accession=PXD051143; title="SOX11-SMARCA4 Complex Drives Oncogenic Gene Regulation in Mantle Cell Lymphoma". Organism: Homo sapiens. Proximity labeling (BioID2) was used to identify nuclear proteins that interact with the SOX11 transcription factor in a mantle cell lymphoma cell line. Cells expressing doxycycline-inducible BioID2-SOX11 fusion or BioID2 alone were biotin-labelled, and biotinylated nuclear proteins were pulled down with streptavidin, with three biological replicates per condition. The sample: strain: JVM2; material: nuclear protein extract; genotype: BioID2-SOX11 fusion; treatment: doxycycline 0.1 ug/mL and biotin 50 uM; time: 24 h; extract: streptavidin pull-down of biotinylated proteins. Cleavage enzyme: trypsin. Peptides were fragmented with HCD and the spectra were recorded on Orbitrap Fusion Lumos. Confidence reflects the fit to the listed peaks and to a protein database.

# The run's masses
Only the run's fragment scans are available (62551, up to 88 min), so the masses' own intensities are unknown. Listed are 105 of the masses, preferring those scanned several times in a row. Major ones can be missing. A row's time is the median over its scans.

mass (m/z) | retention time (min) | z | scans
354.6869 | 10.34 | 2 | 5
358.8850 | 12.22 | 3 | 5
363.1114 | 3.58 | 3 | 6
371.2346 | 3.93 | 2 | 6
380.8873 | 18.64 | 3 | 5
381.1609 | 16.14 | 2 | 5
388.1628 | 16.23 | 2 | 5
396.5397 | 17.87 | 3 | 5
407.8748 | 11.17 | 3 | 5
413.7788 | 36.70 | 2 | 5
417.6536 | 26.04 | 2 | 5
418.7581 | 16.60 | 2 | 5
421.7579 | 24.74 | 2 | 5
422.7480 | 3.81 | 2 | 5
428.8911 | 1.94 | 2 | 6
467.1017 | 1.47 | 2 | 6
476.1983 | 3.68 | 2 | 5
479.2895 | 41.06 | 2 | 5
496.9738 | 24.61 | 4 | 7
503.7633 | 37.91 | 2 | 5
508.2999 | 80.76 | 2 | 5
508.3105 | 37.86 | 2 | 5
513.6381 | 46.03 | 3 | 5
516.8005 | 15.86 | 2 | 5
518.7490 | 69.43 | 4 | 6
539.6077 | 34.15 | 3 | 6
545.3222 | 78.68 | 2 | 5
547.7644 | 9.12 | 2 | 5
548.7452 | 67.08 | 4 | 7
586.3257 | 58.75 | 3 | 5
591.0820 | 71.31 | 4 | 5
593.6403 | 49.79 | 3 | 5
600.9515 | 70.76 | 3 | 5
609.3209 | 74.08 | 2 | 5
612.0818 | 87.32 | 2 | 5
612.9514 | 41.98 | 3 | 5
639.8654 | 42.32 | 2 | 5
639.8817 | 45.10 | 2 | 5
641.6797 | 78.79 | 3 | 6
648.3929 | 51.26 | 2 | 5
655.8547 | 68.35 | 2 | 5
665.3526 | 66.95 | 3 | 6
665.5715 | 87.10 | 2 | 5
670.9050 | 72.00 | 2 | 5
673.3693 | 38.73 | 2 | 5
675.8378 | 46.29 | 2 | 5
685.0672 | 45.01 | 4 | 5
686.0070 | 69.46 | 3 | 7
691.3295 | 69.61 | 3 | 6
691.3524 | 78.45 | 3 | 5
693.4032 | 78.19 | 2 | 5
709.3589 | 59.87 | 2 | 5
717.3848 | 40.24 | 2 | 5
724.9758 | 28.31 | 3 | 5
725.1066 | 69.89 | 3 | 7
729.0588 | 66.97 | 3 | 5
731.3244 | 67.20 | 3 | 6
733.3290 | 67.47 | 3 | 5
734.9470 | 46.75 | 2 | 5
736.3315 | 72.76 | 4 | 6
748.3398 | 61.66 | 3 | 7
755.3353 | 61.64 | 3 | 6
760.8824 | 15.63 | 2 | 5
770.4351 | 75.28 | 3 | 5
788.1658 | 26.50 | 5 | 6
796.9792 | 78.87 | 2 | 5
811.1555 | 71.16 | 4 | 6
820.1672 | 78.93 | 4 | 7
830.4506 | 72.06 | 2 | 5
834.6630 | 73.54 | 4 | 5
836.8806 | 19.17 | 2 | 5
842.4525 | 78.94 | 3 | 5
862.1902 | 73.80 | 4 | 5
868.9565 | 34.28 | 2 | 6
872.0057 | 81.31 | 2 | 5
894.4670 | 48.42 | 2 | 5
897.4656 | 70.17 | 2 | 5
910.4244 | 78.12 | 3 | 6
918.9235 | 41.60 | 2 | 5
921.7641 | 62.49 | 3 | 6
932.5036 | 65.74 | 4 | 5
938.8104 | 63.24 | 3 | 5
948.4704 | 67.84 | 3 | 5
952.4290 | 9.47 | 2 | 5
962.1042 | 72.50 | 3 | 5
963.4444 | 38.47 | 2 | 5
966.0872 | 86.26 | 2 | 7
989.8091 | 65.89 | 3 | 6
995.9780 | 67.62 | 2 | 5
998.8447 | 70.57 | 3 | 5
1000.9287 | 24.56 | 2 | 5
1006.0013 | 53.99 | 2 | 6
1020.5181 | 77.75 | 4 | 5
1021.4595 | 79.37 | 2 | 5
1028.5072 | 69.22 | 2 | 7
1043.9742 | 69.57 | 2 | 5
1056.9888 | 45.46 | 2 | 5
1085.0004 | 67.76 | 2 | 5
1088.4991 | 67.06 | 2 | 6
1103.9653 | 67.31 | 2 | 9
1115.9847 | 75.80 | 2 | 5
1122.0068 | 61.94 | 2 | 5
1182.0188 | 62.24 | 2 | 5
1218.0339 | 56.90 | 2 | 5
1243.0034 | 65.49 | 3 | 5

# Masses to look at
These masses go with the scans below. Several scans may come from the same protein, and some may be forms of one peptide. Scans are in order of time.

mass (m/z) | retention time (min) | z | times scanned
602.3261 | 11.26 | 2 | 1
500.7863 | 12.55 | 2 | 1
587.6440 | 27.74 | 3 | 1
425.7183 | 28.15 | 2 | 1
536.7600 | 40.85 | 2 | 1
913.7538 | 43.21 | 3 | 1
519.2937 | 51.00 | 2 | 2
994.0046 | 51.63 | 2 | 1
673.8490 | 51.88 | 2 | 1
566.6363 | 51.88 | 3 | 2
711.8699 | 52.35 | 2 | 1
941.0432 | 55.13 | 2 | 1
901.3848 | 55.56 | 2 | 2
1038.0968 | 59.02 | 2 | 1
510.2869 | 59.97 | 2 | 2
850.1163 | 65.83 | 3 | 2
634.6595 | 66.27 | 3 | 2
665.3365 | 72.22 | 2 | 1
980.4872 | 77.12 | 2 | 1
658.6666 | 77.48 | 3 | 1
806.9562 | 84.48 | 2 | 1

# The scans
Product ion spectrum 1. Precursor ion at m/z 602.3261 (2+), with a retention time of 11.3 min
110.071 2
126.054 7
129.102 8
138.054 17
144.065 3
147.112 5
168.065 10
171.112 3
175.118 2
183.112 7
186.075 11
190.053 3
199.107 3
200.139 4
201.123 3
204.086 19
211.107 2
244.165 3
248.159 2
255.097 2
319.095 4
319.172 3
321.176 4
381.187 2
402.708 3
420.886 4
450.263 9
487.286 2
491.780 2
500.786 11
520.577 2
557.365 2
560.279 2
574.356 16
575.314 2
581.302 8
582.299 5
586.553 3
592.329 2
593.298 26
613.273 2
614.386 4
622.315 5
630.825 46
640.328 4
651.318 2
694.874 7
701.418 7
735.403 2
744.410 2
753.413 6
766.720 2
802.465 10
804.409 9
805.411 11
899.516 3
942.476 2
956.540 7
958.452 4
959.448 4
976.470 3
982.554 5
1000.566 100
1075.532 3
Candidate: TPTSGPVITK, carrying O-linked sugar of composition HexNAc1 (+203.079 Da) at an undetermined site [0.90]
Source protein: Protein lin-54 homolog (LIN54, Q6MZP7)
Fragment matches:
y1: 147.11
y2: 248.16
y5: 557.37
y6: 614.39
y7: 701.42
y8: 802.47
y9: 899.52
y9^2: 450.26
b2: 199.11
b7: 640.33
b8: 753.41
y1-H2O: 129.10
b7-H2O: 622.32
b8-H2O: 735.40
a2: 171.11
HexNAc fragment: 138.05
HexNAc fragment: 144.07
HexNAc-2H2O: 168.07
HexNAc-H2O: 186.08
HexNAc: 204.09
Y0^2: 500.79
Y0: 1000.57

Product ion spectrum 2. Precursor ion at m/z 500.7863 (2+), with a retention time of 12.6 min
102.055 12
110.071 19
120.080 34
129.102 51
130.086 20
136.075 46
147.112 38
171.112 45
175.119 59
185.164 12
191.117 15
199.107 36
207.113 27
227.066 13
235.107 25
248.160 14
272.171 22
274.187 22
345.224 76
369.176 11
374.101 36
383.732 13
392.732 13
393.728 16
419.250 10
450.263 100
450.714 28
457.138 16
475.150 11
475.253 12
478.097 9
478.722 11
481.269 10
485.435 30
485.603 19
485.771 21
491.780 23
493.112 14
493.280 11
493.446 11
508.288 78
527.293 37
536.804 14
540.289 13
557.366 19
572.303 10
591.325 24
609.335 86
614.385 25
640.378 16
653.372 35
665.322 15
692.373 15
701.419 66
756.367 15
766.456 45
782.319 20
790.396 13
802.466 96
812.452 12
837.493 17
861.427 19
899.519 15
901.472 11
Candidate: TPTSGPVITK [0.99]
Source protein: Protein lin-54 homolog (LIN54, Q6MZP7)
Fragment matches:
y1: 147.11
y2: 248.16
y5: 557.37
y6: 614.39
y7: 701.42
y8: 802.47
y9: 899.52
y9^2: 450.26
b2: 199.11
y1-H2O: 129.10
y1-NH3: 130.09
y8-H2O^2: 392.73
b4-H2O: 369.18
a2: 171.11
p-H2O^2: 491.78
Likely interfering peptide: EDM(ox)TYAVR/2 at m/z 500.72, with y1 175.12, y2 274.19, y3 345.22, y4 508.29, y5 609.34, y6 756.37

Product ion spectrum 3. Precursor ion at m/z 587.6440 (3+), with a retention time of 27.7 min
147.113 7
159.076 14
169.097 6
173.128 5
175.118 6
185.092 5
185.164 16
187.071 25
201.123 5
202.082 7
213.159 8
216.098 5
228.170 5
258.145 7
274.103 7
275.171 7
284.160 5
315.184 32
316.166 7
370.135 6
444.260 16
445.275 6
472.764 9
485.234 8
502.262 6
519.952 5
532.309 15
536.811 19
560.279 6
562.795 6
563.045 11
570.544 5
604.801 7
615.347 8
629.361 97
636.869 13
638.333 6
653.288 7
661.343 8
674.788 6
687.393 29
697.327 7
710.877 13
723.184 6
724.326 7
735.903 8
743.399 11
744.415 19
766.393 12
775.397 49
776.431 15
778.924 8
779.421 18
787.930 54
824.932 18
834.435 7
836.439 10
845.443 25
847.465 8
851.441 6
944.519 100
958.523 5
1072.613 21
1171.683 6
Candidate: ADSNTTVKPAFPSGLQK [0.99]
Source protein: Protein lin-54 homolog (LIN54, Q6MZP7)
Fragment matches:
y1: 147.11
y2: 275.17
y4: 445.28
y5: 532.31
y6: 629.36
y6^2: 315.18
y7: 776.43
y8: 847.47
y9: 944.52
y9^2: 472.76
y10: 1072.61
y10^2: 536.81
y11: 1171.68
y12^2: 636.87
y13^2: 687.39
y14^2: 744.42
y15^2: 787.93
y16^2: 845.44
b2: 187.07
b3: 274.10
y2-NH3: 258.15
y14-NH3^2: 735.90
y15-H2O^2: 778.92
y15-NH3^2: 779.42
y16-H2O^2: 836.44
b4-H2O: 370.14
a2: 159.08
int(PA): 169.10
int(TV-CO): 173.13
int(PS): 185.09
int(TV): 201.12
int(SN): 202.08
int(NT): 216.10
int(VK): 228.17
int(PAF): 316.17
int(KPAF): 444.26

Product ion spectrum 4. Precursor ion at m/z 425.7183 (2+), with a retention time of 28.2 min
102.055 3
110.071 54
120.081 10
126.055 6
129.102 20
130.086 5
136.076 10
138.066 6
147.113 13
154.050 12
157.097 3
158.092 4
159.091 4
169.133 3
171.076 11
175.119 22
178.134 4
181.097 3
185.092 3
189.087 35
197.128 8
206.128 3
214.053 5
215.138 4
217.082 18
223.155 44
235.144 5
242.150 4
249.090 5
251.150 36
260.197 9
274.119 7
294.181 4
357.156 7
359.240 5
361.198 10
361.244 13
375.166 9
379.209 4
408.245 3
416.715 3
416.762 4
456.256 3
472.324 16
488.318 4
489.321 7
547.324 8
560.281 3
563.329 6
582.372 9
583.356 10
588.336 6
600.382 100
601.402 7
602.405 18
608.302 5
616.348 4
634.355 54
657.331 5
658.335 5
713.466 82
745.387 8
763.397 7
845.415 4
Candidate: SESWTLK [0.99]
Source protein: E3 ubiquitin-protein ligase TRIM22 (TRIM22, Q8IYM9)
Fragment matches:
y1: 147.11
y2: 260.20
y3: 361.24
y4: 547.32
y5: 634.36
y6: 763.40
b2: 217.08
y1-H2O: 129.10
y1-NH3: 130.09
y5-H2O: 616.35
y6-H2O: 745.39
a2: 189.09
p-H2O^2: 416.72
int(SWT-H2O): 357.16
int(SWT): 375.17
imm. E: 102.06
imm. W: 159.09

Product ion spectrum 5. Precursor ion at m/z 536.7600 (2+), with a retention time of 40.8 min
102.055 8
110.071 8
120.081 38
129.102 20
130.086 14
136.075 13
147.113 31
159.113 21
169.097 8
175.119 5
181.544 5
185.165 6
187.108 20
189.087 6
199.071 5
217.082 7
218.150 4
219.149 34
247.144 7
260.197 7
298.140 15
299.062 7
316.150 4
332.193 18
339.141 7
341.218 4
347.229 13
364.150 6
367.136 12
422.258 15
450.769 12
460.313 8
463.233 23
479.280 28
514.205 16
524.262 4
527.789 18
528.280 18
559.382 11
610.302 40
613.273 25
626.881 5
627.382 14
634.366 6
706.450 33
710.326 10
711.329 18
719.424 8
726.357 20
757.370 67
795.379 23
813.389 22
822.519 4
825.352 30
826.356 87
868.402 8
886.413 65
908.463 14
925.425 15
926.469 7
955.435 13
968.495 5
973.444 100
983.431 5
Candidate: VSEFFMNAK [0.99]
Source protein: Inhibitor of growth protein 3 (ING3, Q9NXR8)
Fragment matches:
y1: 147.11
y2: 218.15
y3: 332.19
y4: 463.23
y5: 610.30
y6: 757.37
y7: 886.41
y8: 973.44
b2: 187.11
b3: 316.15
y1-H2O: 129.10
y1-NH3: 130.09
y7-H2O: 868.40
y8-H2O: 955.44
b2-H2O: 169.10
b3-H2O: 298.14
a2: 159.11
int(SE-CO): 189.09
int(SE-H2O): 199.07
int(SE): 217.08
int(SEF): 364.15
imm. E: 102.06
imm. F: 120.08

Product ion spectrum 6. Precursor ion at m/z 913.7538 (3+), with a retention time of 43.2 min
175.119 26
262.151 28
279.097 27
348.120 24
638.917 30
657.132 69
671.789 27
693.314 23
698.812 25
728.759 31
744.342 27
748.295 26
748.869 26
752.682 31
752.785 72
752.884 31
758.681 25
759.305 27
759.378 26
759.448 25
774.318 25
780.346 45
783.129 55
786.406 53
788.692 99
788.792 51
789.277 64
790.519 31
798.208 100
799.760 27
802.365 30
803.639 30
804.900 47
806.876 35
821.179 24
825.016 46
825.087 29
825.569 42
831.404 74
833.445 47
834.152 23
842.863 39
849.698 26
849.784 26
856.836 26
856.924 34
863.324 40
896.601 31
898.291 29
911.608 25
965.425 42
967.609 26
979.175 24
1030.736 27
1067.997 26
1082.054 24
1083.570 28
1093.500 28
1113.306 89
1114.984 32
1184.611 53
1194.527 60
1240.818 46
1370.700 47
Candidate: ETVGYSSSSALM(ox)TTLTQNASSSAADSR picked at isotope +1 [0.90]
Source protein: Inhibitor of growth protein 3 (ING3, Q9NXR8)
Fragment matches:
y1: 175.12
y2: 262.15
y7: 693.31
y8: 780.35
y10: 965.43
y12: 1194.53

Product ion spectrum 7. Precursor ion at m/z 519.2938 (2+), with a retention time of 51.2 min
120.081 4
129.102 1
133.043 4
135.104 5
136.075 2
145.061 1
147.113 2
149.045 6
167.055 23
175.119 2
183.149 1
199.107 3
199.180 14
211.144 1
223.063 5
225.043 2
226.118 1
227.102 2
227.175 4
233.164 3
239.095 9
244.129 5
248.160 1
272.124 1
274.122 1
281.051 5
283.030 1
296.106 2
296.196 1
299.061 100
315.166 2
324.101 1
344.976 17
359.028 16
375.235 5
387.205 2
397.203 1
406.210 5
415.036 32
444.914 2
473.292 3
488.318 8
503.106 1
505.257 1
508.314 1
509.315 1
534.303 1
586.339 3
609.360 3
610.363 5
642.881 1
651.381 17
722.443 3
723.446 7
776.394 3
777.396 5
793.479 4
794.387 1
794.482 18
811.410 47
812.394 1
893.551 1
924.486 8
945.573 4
Candidate: LLC(cam)YISLR [0.99]
Source protein: Protein TASOR (TASOR, Q9UK61)
Fragment matches:
y1: 175.12
y3: 375.24
y4: 488.32
y5: 651.38
y6: 811.41
y6^2: 406.21
b2: 227.18
b3: 387.21
y6-NH3: 794.39
y6-H2O^2: 397.20
a2: 199.18
imm. C(cam): 133.04
imm. Y: 136.08
Likely interfering peptide: SGVAITFLTK/2 at m/z 518.80, with b2 145.06, y1 147.11, b3 244.13, y2 248.16, b4 315.17, y4 508.31, y5 609.36, y6 722.44, y7 793.48

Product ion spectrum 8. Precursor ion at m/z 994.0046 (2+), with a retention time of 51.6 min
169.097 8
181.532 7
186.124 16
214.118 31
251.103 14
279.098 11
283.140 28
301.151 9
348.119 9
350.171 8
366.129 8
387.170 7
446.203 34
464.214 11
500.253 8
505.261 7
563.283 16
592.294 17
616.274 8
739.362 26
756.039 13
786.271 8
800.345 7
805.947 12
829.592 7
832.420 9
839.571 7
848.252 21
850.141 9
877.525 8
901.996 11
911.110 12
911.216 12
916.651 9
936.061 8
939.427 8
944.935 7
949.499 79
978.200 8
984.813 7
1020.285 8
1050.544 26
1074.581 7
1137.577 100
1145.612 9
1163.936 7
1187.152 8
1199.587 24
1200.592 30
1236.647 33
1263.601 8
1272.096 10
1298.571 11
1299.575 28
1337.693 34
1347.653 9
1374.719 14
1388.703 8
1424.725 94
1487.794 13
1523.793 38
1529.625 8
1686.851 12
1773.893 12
Candidate: NVSYVSTVSTPIFSTQEK [0.99]
Source protein: Protein TASOR (TASOR, Q9UK61)
Fragment matches:
y4: 505.26
y5: 592.29
y6: 739.36
y8: 949.50
y9: 1050.54
y10: 1137.58
y11: 1236.65
y12: 1337.69
y13: 1424.73
y14: 1523.79
y15: 1686.85
y16: 1773.89
b2: 214.12
b3: 301.15
b4: 464.21
b5: 563.28
b3-H2O: 283.14
b4-H2O: 446.20
b8-H2O: 832.42
a2: 186.12
int(SY): 251.10
int(VSY): 350.17

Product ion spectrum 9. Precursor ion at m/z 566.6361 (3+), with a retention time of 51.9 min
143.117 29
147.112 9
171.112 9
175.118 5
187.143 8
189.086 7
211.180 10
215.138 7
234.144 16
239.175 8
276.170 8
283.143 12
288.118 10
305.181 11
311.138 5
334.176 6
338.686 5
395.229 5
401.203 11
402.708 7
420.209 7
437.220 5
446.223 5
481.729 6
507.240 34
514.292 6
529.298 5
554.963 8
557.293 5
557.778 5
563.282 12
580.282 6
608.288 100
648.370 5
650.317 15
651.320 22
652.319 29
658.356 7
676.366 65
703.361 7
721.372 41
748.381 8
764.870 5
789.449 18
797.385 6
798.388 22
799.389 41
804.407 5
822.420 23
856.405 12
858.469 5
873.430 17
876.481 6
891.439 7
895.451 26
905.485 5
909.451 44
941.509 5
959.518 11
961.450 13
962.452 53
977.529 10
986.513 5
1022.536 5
Candidate: FKSEALLSTLTSDASK [0.99]
Source protein: Inhibitor of growth protein 3 (ING3, Q9NXR8)
Fragment matches:
y1: 147.11
y2: 234.14
y3: 305.18
y4: 420.21
y5: 507.24
y6: 608.29
y7: 721.37
y8: 822.42
y9: 909.45
y10: 1022.54
b2: 276.17
b5: 563.28
b6: 676.37
b6^2: 338.69
b7: 789.45
b7^2: 395.23
b8: 876.48
b9: 977.53
y7-H2O: 703.36
y8-H2O: 804.41
y8-H2O^2: 402.71
y9-H2O: 891.44
y9-H2O^2: 446.22
b6-H2O: 658.36
b8-H2O: 858.47
b9-H2O: 959.52
a6: 648.37
int(TL-CO): 187.14
int(ST): 189.09
int(TL): 215.14
int(SEA): 288.12
int(SEAL): 401.20

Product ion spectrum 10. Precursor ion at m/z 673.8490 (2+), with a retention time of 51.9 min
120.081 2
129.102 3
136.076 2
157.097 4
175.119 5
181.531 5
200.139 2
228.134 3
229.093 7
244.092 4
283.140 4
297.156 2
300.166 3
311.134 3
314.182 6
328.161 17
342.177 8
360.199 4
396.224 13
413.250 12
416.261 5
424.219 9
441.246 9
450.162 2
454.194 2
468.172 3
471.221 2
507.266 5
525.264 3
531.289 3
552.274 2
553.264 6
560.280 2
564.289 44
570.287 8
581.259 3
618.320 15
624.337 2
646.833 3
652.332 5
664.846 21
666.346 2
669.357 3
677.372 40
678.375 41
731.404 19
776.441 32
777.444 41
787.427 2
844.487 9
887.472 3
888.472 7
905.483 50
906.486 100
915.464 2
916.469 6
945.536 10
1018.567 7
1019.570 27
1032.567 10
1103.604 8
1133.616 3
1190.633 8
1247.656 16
Candidate: QDASTLISDLQR [0.99]
Source protein: E3 ubiquitin-protein ligase TRIM22 (TRIM22, Q8IYM9)
Fragment matches:
y1: 175.12
y3: 416.26
y4: 531.29
y5: 618.32
y6: 731.40
y7: 844.49
y8: 945.54
y9: 1032.57
y10: 1103.60
b2: 244.09
p-H2O^2: 664.85
Likely interfering peptide: VGGNIEVLGFNAR/2 at m/z 673.36, with b2 157.10, b4 328.16, y3 360.20, b5 441.25, y4 507.27, y5 564.29, b6 570.29, b7 669.36, y6 677.37, y7 776.44, y8 905.48, y9 1018.57

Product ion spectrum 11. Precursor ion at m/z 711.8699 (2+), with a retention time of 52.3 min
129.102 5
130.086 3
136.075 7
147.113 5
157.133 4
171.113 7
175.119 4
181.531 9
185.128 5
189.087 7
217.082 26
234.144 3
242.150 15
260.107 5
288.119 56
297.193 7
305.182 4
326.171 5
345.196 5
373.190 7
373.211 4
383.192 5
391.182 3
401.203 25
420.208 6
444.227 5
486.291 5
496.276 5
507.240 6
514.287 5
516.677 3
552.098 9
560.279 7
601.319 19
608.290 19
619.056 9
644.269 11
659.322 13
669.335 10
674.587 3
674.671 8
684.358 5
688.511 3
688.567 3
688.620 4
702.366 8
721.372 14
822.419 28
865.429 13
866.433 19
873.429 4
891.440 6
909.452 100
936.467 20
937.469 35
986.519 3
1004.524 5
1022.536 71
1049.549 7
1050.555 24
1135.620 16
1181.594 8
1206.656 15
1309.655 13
Compared with scan 9, this peptide measures about 275.16 Da lighter. The peaks in common include scan 9's y3, y4, y5, y6, y7, y8, y9 and y10. Moved by the same mass: scan 9's b5 to 288.12 (b3 here), b6 to 401.20 (b4 here), b7 to 514.29 (b5 here), b8 to 601.32 (b6 here), b9 to 702.37 (b7 here).
Candidate: SEALLSTLTSDASK [0.99]
Source protein: Inhibitor of growth protein 3 (ING3, Q9NXR8)
Fragment matches:
y1: 147.11
y2: 234.14
y3: 305.18
y4: 420.21
y5: 507.24
y6: 608.29
y7: 721.37
y8: 822.42
y9: 909.45
y10: 1022.54
y11: 1135.62
y12: 1206.66
b2: 217.08
b3: 288.12
b4: 401.20
b5: 514.29
b6: 601.32
b7: 702.37
y1-H2O: 129.10
y1-NH3: 130.09
y9-H2O: 891.44
y10-H2O: 1004.52
b4-H2O: 383.19
b5-H2O: 496.28
b7-H2O: 684.36
a2: 189.09
a5: 486.29
int(AL-CO): 157.13
int(AL): 185.13
Likely interfering peptide: IGAMLAYTPLDEK/2 at m/z 711.37, with b2 171.11, b3 242.15, b4 373.19, y3 391.18, y7 865.43, y8 936.47, y9 1049.55

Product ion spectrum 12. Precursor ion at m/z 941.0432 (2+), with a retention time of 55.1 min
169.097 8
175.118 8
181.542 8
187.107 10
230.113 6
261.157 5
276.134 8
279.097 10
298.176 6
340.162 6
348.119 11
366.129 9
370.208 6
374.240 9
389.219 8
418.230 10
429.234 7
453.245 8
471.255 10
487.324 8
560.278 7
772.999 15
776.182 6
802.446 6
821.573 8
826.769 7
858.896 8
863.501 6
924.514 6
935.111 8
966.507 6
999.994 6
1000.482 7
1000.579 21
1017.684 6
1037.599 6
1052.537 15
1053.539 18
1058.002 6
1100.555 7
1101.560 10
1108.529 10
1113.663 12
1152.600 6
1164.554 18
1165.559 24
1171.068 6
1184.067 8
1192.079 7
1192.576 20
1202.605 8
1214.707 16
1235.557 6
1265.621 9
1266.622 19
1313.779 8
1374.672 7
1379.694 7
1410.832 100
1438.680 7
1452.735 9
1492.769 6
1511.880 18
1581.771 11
Candidate: LGAQTPVTISANQIILNK [0.99]
Source protein: Protein lin-54 homolog (LIN54, Q6MZP7)
Fragment matches:
y2: 261.16
y3: 374.24
y4: 487.32
y9: 1000.58
y10: 1113.66
y11: 1214.71
y12: 1313.78
y13: 1410.83
y14: 1511.88
b4: 370.21
b5: 471.26
b5-H2O: 453.25
b9-H2O: 863.50
int(TPV): 298.18

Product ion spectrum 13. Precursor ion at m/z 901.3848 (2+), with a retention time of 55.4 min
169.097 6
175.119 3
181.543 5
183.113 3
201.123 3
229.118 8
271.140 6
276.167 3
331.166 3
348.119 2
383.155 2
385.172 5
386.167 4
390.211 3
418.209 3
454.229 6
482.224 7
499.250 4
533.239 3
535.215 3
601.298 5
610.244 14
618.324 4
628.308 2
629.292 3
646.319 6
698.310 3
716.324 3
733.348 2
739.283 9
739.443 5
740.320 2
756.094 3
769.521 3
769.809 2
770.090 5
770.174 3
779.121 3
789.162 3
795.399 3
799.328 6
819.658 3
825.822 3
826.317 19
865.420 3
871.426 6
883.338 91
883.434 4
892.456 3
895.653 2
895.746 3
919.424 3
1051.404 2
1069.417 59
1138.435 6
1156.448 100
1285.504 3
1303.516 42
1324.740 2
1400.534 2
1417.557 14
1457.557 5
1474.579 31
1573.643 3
Candidate: LDVGNFSWGSEC(pam)C(cam)TR [0.90]
Source protein: Small ribosomal subunit protein eS8 (RPS8, P62241)
Fragment matches:
y1: 175.12
y2: 276.17
y4: 610.24
y5: 739.28
y6: 826.32
y7: 883.34
y8: 1069.42
y8^2: 535.22
y9: 1156.45
y10: 1303.52
y11: 1417.56
y12: 1474.58
y13: 1573.64
b2: 229.12
b5: 499.25
b6: 646.32
b7: 733.35
b8: 919.42
y8-H2O: 1051.40
y9-H2O: 1138.44
y10-H2O: 1285.50
y11-NH3: 1400.53
y12-NH3: 1457.56
b5-NH3: 482.22
b6-H2O: 628.31
b6-NH3: 629.29
b7-NH3: 716.32
a2: 201.12
a6: 618.32
int(VGN): 271.14
int(DVGN): 386.17
int(VGNF): 418.21

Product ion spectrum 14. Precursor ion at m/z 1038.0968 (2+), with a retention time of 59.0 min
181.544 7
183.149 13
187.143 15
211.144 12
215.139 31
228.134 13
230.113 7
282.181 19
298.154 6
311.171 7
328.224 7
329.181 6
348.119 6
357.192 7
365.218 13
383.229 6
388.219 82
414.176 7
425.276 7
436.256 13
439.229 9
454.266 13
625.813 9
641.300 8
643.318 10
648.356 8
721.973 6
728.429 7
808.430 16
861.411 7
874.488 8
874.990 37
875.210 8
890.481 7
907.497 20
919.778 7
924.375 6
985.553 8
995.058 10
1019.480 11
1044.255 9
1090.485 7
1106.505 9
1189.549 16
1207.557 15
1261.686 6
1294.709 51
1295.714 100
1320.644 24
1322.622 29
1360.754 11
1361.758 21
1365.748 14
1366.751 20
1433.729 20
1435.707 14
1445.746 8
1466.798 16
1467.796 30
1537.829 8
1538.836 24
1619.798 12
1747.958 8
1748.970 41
Candidate: TIIPLATAPNVQQIQVPGSK [0.90]
Source protein: Protein lin-54 homolog (LIN54, Q6MZP7)
Fragment matches:
y4: 388.22
y7: 728.43
y12: 1294.71
y13: 1365.75
y14: 1466.80
y15: 1537.83
y17: 1747.96
y17^2: 874.49
b2: 215.14
b3: 328.22
b4: 425.28
a2: 187.14
int(PLA): 282.18
int(PNV): 311.17
int(PLAT): 383.23
int(PNVQ): 439.23
int(PLATA): 454.27
y13+i: 1366.75

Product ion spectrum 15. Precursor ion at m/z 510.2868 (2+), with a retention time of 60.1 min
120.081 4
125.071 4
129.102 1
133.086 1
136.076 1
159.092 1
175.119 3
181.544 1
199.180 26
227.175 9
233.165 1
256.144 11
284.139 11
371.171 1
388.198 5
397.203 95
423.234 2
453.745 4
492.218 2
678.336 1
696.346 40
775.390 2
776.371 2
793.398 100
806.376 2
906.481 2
Candidate: ILPWSTFR [0.99]
Source protein: DNA-directed RNA polymerase II subunit RPB1 (POLR2A, P24928)
Fragment matches:
y1: 175.12
y3: 423.23
y5: 696.35
y6: 793.40
y6^2: 397.20
y7: 906.48
y7^2: 453.75
b2: 227.18
y5-H2O: 678.34
y6-H2O: 775.39
y6-NH3: 776.37
y6-H2O^2: 388.20
a2: 199.18
int(PW-CO): 256.14
int(PW): 284.14
int(PWS): 371.17
imm. F: 120.08
imm. W: 159.09

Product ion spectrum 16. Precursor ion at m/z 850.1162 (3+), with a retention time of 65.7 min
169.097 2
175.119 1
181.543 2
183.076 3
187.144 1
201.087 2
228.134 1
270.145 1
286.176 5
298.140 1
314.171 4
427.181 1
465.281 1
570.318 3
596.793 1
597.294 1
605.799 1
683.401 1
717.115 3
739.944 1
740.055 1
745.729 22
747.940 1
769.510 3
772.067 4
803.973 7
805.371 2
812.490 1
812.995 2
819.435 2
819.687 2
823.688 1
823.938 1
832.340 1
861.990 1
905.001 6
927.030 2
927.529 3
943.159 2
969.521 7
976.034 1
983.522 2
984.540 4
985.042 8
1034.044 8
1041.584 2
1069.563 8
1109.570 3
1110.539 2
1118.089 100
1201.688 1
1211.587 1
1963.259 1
Candidate: (ac)-SAIPAEESDQLLIRPLGAGQEVGR [0.99]
Source protein: Cleavage and polyadenylation specificity factor subunit 3 (CPSF3, Q9UKF6)
Fragment matches:
y1: 175.12
y10: 983.52
y11^2: 570.32
y13^2: 683.40
y14^2: 739.94
y15^2: 803.97
y17^2: 905.00
y18^2: 969.52
y19^2: 1034.04
y20^2: 1069.56
y21^2: 1118.09
y21^3: 745.73
b2: 201.09
b3: 314.17
b21^2: 1109.57
b2-H2O: 183.08
a3: 286.18
int(PA): 169.10
int(PAE): 298.14
int(PAEE): 427.18

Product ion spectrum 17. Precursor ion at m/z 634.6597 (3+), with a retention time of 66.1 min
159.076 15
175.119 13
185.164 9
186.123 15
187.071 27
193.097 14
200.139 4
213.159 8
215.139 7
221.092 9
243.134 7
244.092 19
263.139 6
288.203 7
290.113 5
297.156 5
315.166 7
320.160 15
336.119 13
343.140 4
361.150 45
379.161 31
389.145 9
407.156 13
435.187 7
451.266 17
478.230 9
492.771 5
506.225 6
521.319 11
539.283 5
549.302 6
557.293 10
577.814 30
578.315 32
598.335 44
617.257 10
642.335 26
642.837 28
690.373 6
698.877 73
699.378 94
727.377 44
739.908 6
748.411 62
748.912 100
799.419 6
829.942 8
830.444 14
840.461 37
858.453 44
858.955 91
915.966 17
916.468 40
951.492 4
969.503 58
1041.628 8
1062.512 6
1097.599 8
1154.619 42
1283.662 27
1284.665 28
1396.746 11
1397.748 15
Candidate: ADGYVLEGKELEFYLR [0.99]
Source protein: Small ribosomal subunit protein eS8 (RPS8, P62241)
Fragment matches:
y1: 175.12
y2: 288.20
y3: 451.27
y4: 598.34
y5: 727.38
y6: 840.46
y7: 969.50
y8: 1097.60
y8^2: 549.30
y9: 1154.62
y9^2: 577.81
y10: 1283.66
y10^2: 642.34
y11: 1396.75
y11^2: 698.88
y12^2: 748.41
y13^2: 829.94
y14^2: 858.45
y15^2: 915.97
b2: 187.07
b3: 244.09
b4: 407.16
b5: 506.23
b10: 1062.51
y7-H2O: 951.49
b4-H2O: 389.15
a2: 159.08
a4: 379.16
a5: 478.23
int(VL-CO): 185.16
int(GK): 186.12
int(GY-CO): 193.10
int(VL): 213.16
int(LE-CO): 215.14
int(GY): 221.09
int(LE): 243.13
int(YV): 263.14
int(EGK-H2O): 297.16
int(EGK): 315.17
int(GYV): 320.16
int(DGY): 336.12
int(DGYV): 435.19
y9^2+i: 578.32
y10^2+i: 642.84
y11^2+i: 699.38
y12^2+i: 748.91
y13^2+i: 830.44
y10+i: 1284.67
y11+i: 1397.75

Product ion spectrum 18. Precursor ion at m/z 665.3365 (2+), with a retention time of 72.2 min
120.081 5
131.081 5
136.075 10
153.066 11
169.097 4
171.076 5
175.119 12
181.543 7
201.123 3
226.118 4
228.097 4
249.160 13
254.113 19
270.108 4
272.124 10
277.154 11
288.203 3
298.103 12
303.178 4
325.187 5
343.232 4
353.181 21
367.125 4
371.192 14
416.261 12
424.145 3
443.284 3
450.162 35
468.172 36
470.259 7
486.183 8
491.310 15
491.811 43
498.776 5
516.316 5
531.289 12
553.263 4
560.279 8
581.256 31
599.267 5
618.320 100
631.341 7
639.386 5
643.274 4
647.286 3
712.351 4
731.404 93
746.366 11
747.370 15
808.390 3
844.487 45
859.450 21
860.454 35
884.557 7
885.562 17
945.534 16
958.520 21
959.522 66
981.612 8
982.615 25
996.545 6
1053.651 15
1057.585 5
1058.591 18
Against scan 10, the neutral mass is about 17.03 Da lighter. The peaks in common include scan 10's y1, y3, y4, y5, y6, y7 and y8.
Candidate: (pyro)-QDASTLISDLQR [0.99]
Source protein: E3 ubiquitin-protein ligase TRIM22 (TRIM22, Q8IYM9)
Fragment matches:
y1: 175.12
y2: 303.18
y3: 416.26
y4: 531.29
y5: 618.32
y6: 731.40
y7: 844.49
y8: 945.53
b3: 298.10
b5: 486.18
b6: 599.27
b7: 712.35
b4-H2O: 367.13
b5-H2O: 468.17
b6-H2O: 581.26
a3: 270.11
int(IS): 201.12

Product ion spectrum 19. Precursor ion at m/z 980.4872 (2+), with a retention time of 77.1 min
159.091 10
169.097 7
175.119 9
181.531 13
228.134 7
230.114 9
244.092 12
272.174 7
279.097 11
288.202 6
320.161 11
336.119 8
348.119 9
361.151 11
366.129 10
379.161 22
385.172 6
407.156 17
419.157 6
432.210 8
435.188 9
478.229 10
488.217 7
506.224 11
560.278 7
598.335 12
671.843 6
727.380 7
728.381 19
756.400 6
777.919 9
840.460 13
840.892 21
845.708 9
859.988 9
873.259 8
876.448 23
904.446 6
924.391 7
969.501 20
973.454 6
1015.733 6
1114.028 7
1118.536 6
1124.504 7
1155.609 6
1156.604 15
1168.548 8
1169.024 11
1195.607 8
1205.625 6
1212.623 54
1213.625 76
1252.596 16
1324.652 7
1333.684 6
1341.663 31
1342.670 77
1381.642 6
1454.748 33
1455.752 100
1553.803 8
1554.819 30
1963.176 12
Compared with scan 17, the neutral mass is about 58.00 Da heavier. Shared peaks include scan 17's b4, b5, y1, y2, y4, y5, y6 and y7. Moved by the same mass: that scan's y8 to 1155.61, y9 to 1212.62, y10 to 1341.66, y11 to 1454.75.
Candidate: ADGYVLEGK(cm)ELEFYLR [0.75]; or another sequence or form [0.25]
Source protein: Small ribosomal subunit protein eS8 (RPS8, P62241), if the peptide is right
Fragment matches:
y1: 175.12
y2: 288.20
y4: 598.34
y5: 727.38
y6: 840.46
y7: 969.50
y8: 1155.61
y9: 1212.62
y10: 1341.66
y11: 1454.75
b3: 244.09
b4: 407.16
b5: 506.22
y9-NH3: 1195.61
b5-H2O: 488.22
b9-H2O: 973.45
a4: 379.16
a5: 478.23
int(GYV): 320.16
int(DGY): 336.12
int(DGYV): 435.19
y9+i: 1213.63

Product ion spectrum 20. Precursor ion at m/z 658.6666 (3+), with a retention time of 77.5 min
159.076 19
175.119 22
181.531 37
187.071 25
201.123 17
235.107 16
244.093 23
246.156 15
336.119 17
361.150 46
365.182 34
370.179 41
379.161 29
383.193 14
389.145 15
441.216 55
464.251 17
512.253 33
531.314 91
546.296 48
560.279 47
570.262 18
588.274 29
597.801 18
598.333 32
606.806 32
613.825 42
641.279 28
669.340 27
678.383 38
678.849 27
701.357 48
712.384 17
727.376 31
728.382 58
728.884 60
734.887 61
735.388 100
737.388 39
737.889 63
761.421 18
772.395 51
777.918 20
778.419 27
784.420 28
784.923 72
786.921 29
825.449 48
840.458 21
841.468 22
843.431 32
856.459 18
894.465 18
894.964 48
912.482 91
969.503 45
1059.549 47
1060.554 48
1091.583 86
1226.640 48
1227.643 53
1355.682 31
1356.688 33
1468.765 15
Candidate: no peptide assigned

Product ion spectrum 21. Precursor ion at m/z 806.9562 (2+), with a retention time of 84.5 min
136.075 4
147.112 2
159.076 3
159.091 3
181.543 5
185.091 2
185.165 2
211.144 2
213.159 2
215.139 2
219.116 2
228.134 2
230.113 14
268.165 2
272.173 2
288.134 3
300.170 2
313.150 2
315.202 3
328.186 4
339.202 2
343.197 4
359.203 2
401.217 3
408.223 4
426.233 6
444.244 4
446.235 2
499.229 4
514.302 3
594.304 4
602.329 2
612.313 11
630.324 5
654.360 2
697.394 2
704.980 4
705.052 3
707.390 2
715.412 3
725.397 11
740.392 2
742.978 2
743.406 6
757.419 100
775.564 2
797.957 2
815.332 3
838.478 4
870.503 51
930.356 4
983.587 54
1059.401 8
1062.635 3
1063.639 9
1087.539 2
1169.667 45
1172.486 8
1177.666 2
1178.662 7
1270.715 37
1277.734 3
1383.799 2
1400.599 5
Candidate: SAALTWLIPTLSSPR [0.99]
Source protein: GATA zinc finger domain-containing protein 1 (GATAD1, Q8WUU5)
Fragment matches:
y2: 272.17
y3: 359.20
y4: 446.24
y7: 757.42
y8: 870.50
y9: 983.59
y10: 1169.67
y11: 1270.72
y12: 1383.80
b2: 159.08
b3: 230.11
b4: 343.20
b5: 444.24
b6: 630.32
b7: 743.41
y7-NH3: 740.39
b5-H2O: 426.23
b6-H2O: 612.31
b7-H2O: 725.40
b8-H2O: 838.48
a4: 315.20
a6: 602.33
a7: 715.41
p-H2O^2: 797.96
int(SP): 185.09
int(IP): 211.14
int(LT): 215.14
int(TW): 288.13
int(WL): 300.17
int(LTW): 401.22
int(LTWL): 514.30
imm. W: 159.09

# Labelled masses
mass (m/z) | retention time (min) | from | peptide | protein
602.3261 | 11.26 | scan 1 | TPTSGPVITK with O-linked sugar of composition HexNAc1 (+203.079 Da); the site is not settled | LIN54
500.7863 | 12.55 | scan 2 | TPTSGPVITK | LIN54
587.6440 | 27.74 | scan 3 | ADSNTTVKPAFPSGLQK | LIN54
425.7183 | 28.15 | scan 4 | SESWTLK | TRIM22
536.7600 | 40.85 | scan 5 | VSEFFMNAK | ING3
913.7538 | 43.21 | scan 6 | ETVGYSSSSALM(ox)TTLTQNASSSAADSR picked at isotope +1 | ING3
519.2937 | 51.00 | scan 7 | LLC(cam)YISLR | TASOR
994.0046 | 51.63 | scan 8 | NVSYVSTVSTPIFSTQEK | TASOR
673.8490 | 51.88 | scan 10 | QDASTLISDLQR | TRIM22
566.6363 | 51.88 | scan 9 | FKSEALLSTLTSDASK | ING3
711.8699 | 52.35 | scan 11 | SEALLSTLTSDASK | ING3
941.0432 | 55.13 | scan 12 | LGAQTPVTISANQIILNK | LIN54
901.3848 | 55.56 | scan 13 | LDVGNFSWGSEC(pam)C(cam)TR | RPS8
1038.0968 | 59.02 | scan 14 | TIIPLATAPNVQQIQVPGSK | LIN54
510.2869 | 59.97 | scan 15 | ILPWSTFR | POLR2A
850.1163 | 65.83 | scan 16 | (ac)-SAIPAEESDQLLIRPLGAGQEVGR | CPSF3
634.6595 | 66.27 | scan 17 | ADGYVLEGKELEFYLR | RPS8
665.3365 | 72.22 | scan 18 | (pyro)-QDASTLISDLQR | TRIM22
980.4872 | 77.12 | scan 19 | ADGYVLEGK(cm)ELEFYLR (uncertain) | RPS8, if the peptide is right
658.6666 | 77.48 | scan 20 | no label | -
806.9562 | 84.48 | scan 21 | SAALTWLIPTLSSPR | GATAD1

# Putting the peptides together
- Scans 1, 2, 3, 12 and 14: 4 peptides of Protein lin-54 homolog (LIN54, Q6MZP7). These scans cover residues 85-119, 235-244 and 338-357 of its 749 residues.
- Scans 4, 10 and 18: 2 peptides of E3 ubiquitin-protein ligase TRIM22 (TRIM22, Q8IYM9). These scans cover residues 228-239 and 259-265 of its 498 residues.
- Scans 5, 6, 9 and 11: 4 peptides of Inhibitor of growth protein 3 (ING3, Q9NXR8). These scans cover residues 43-51, 166-181 and 271-297 of its 418 residues.
- Scans 7 and 8: 2 peptides of Protein TASOR (TASOR, Q9UK61). These scans cover residues 369-376 and 1040-1057 of its 1670 residues.
- Scans 13 and 17: 2 peptides of Small ribosomal subunit protein eS8 (RPS8, P62241). These scans cover residues 60-74 and 185-200 of its 208 residues. Scan 19 may belong here too.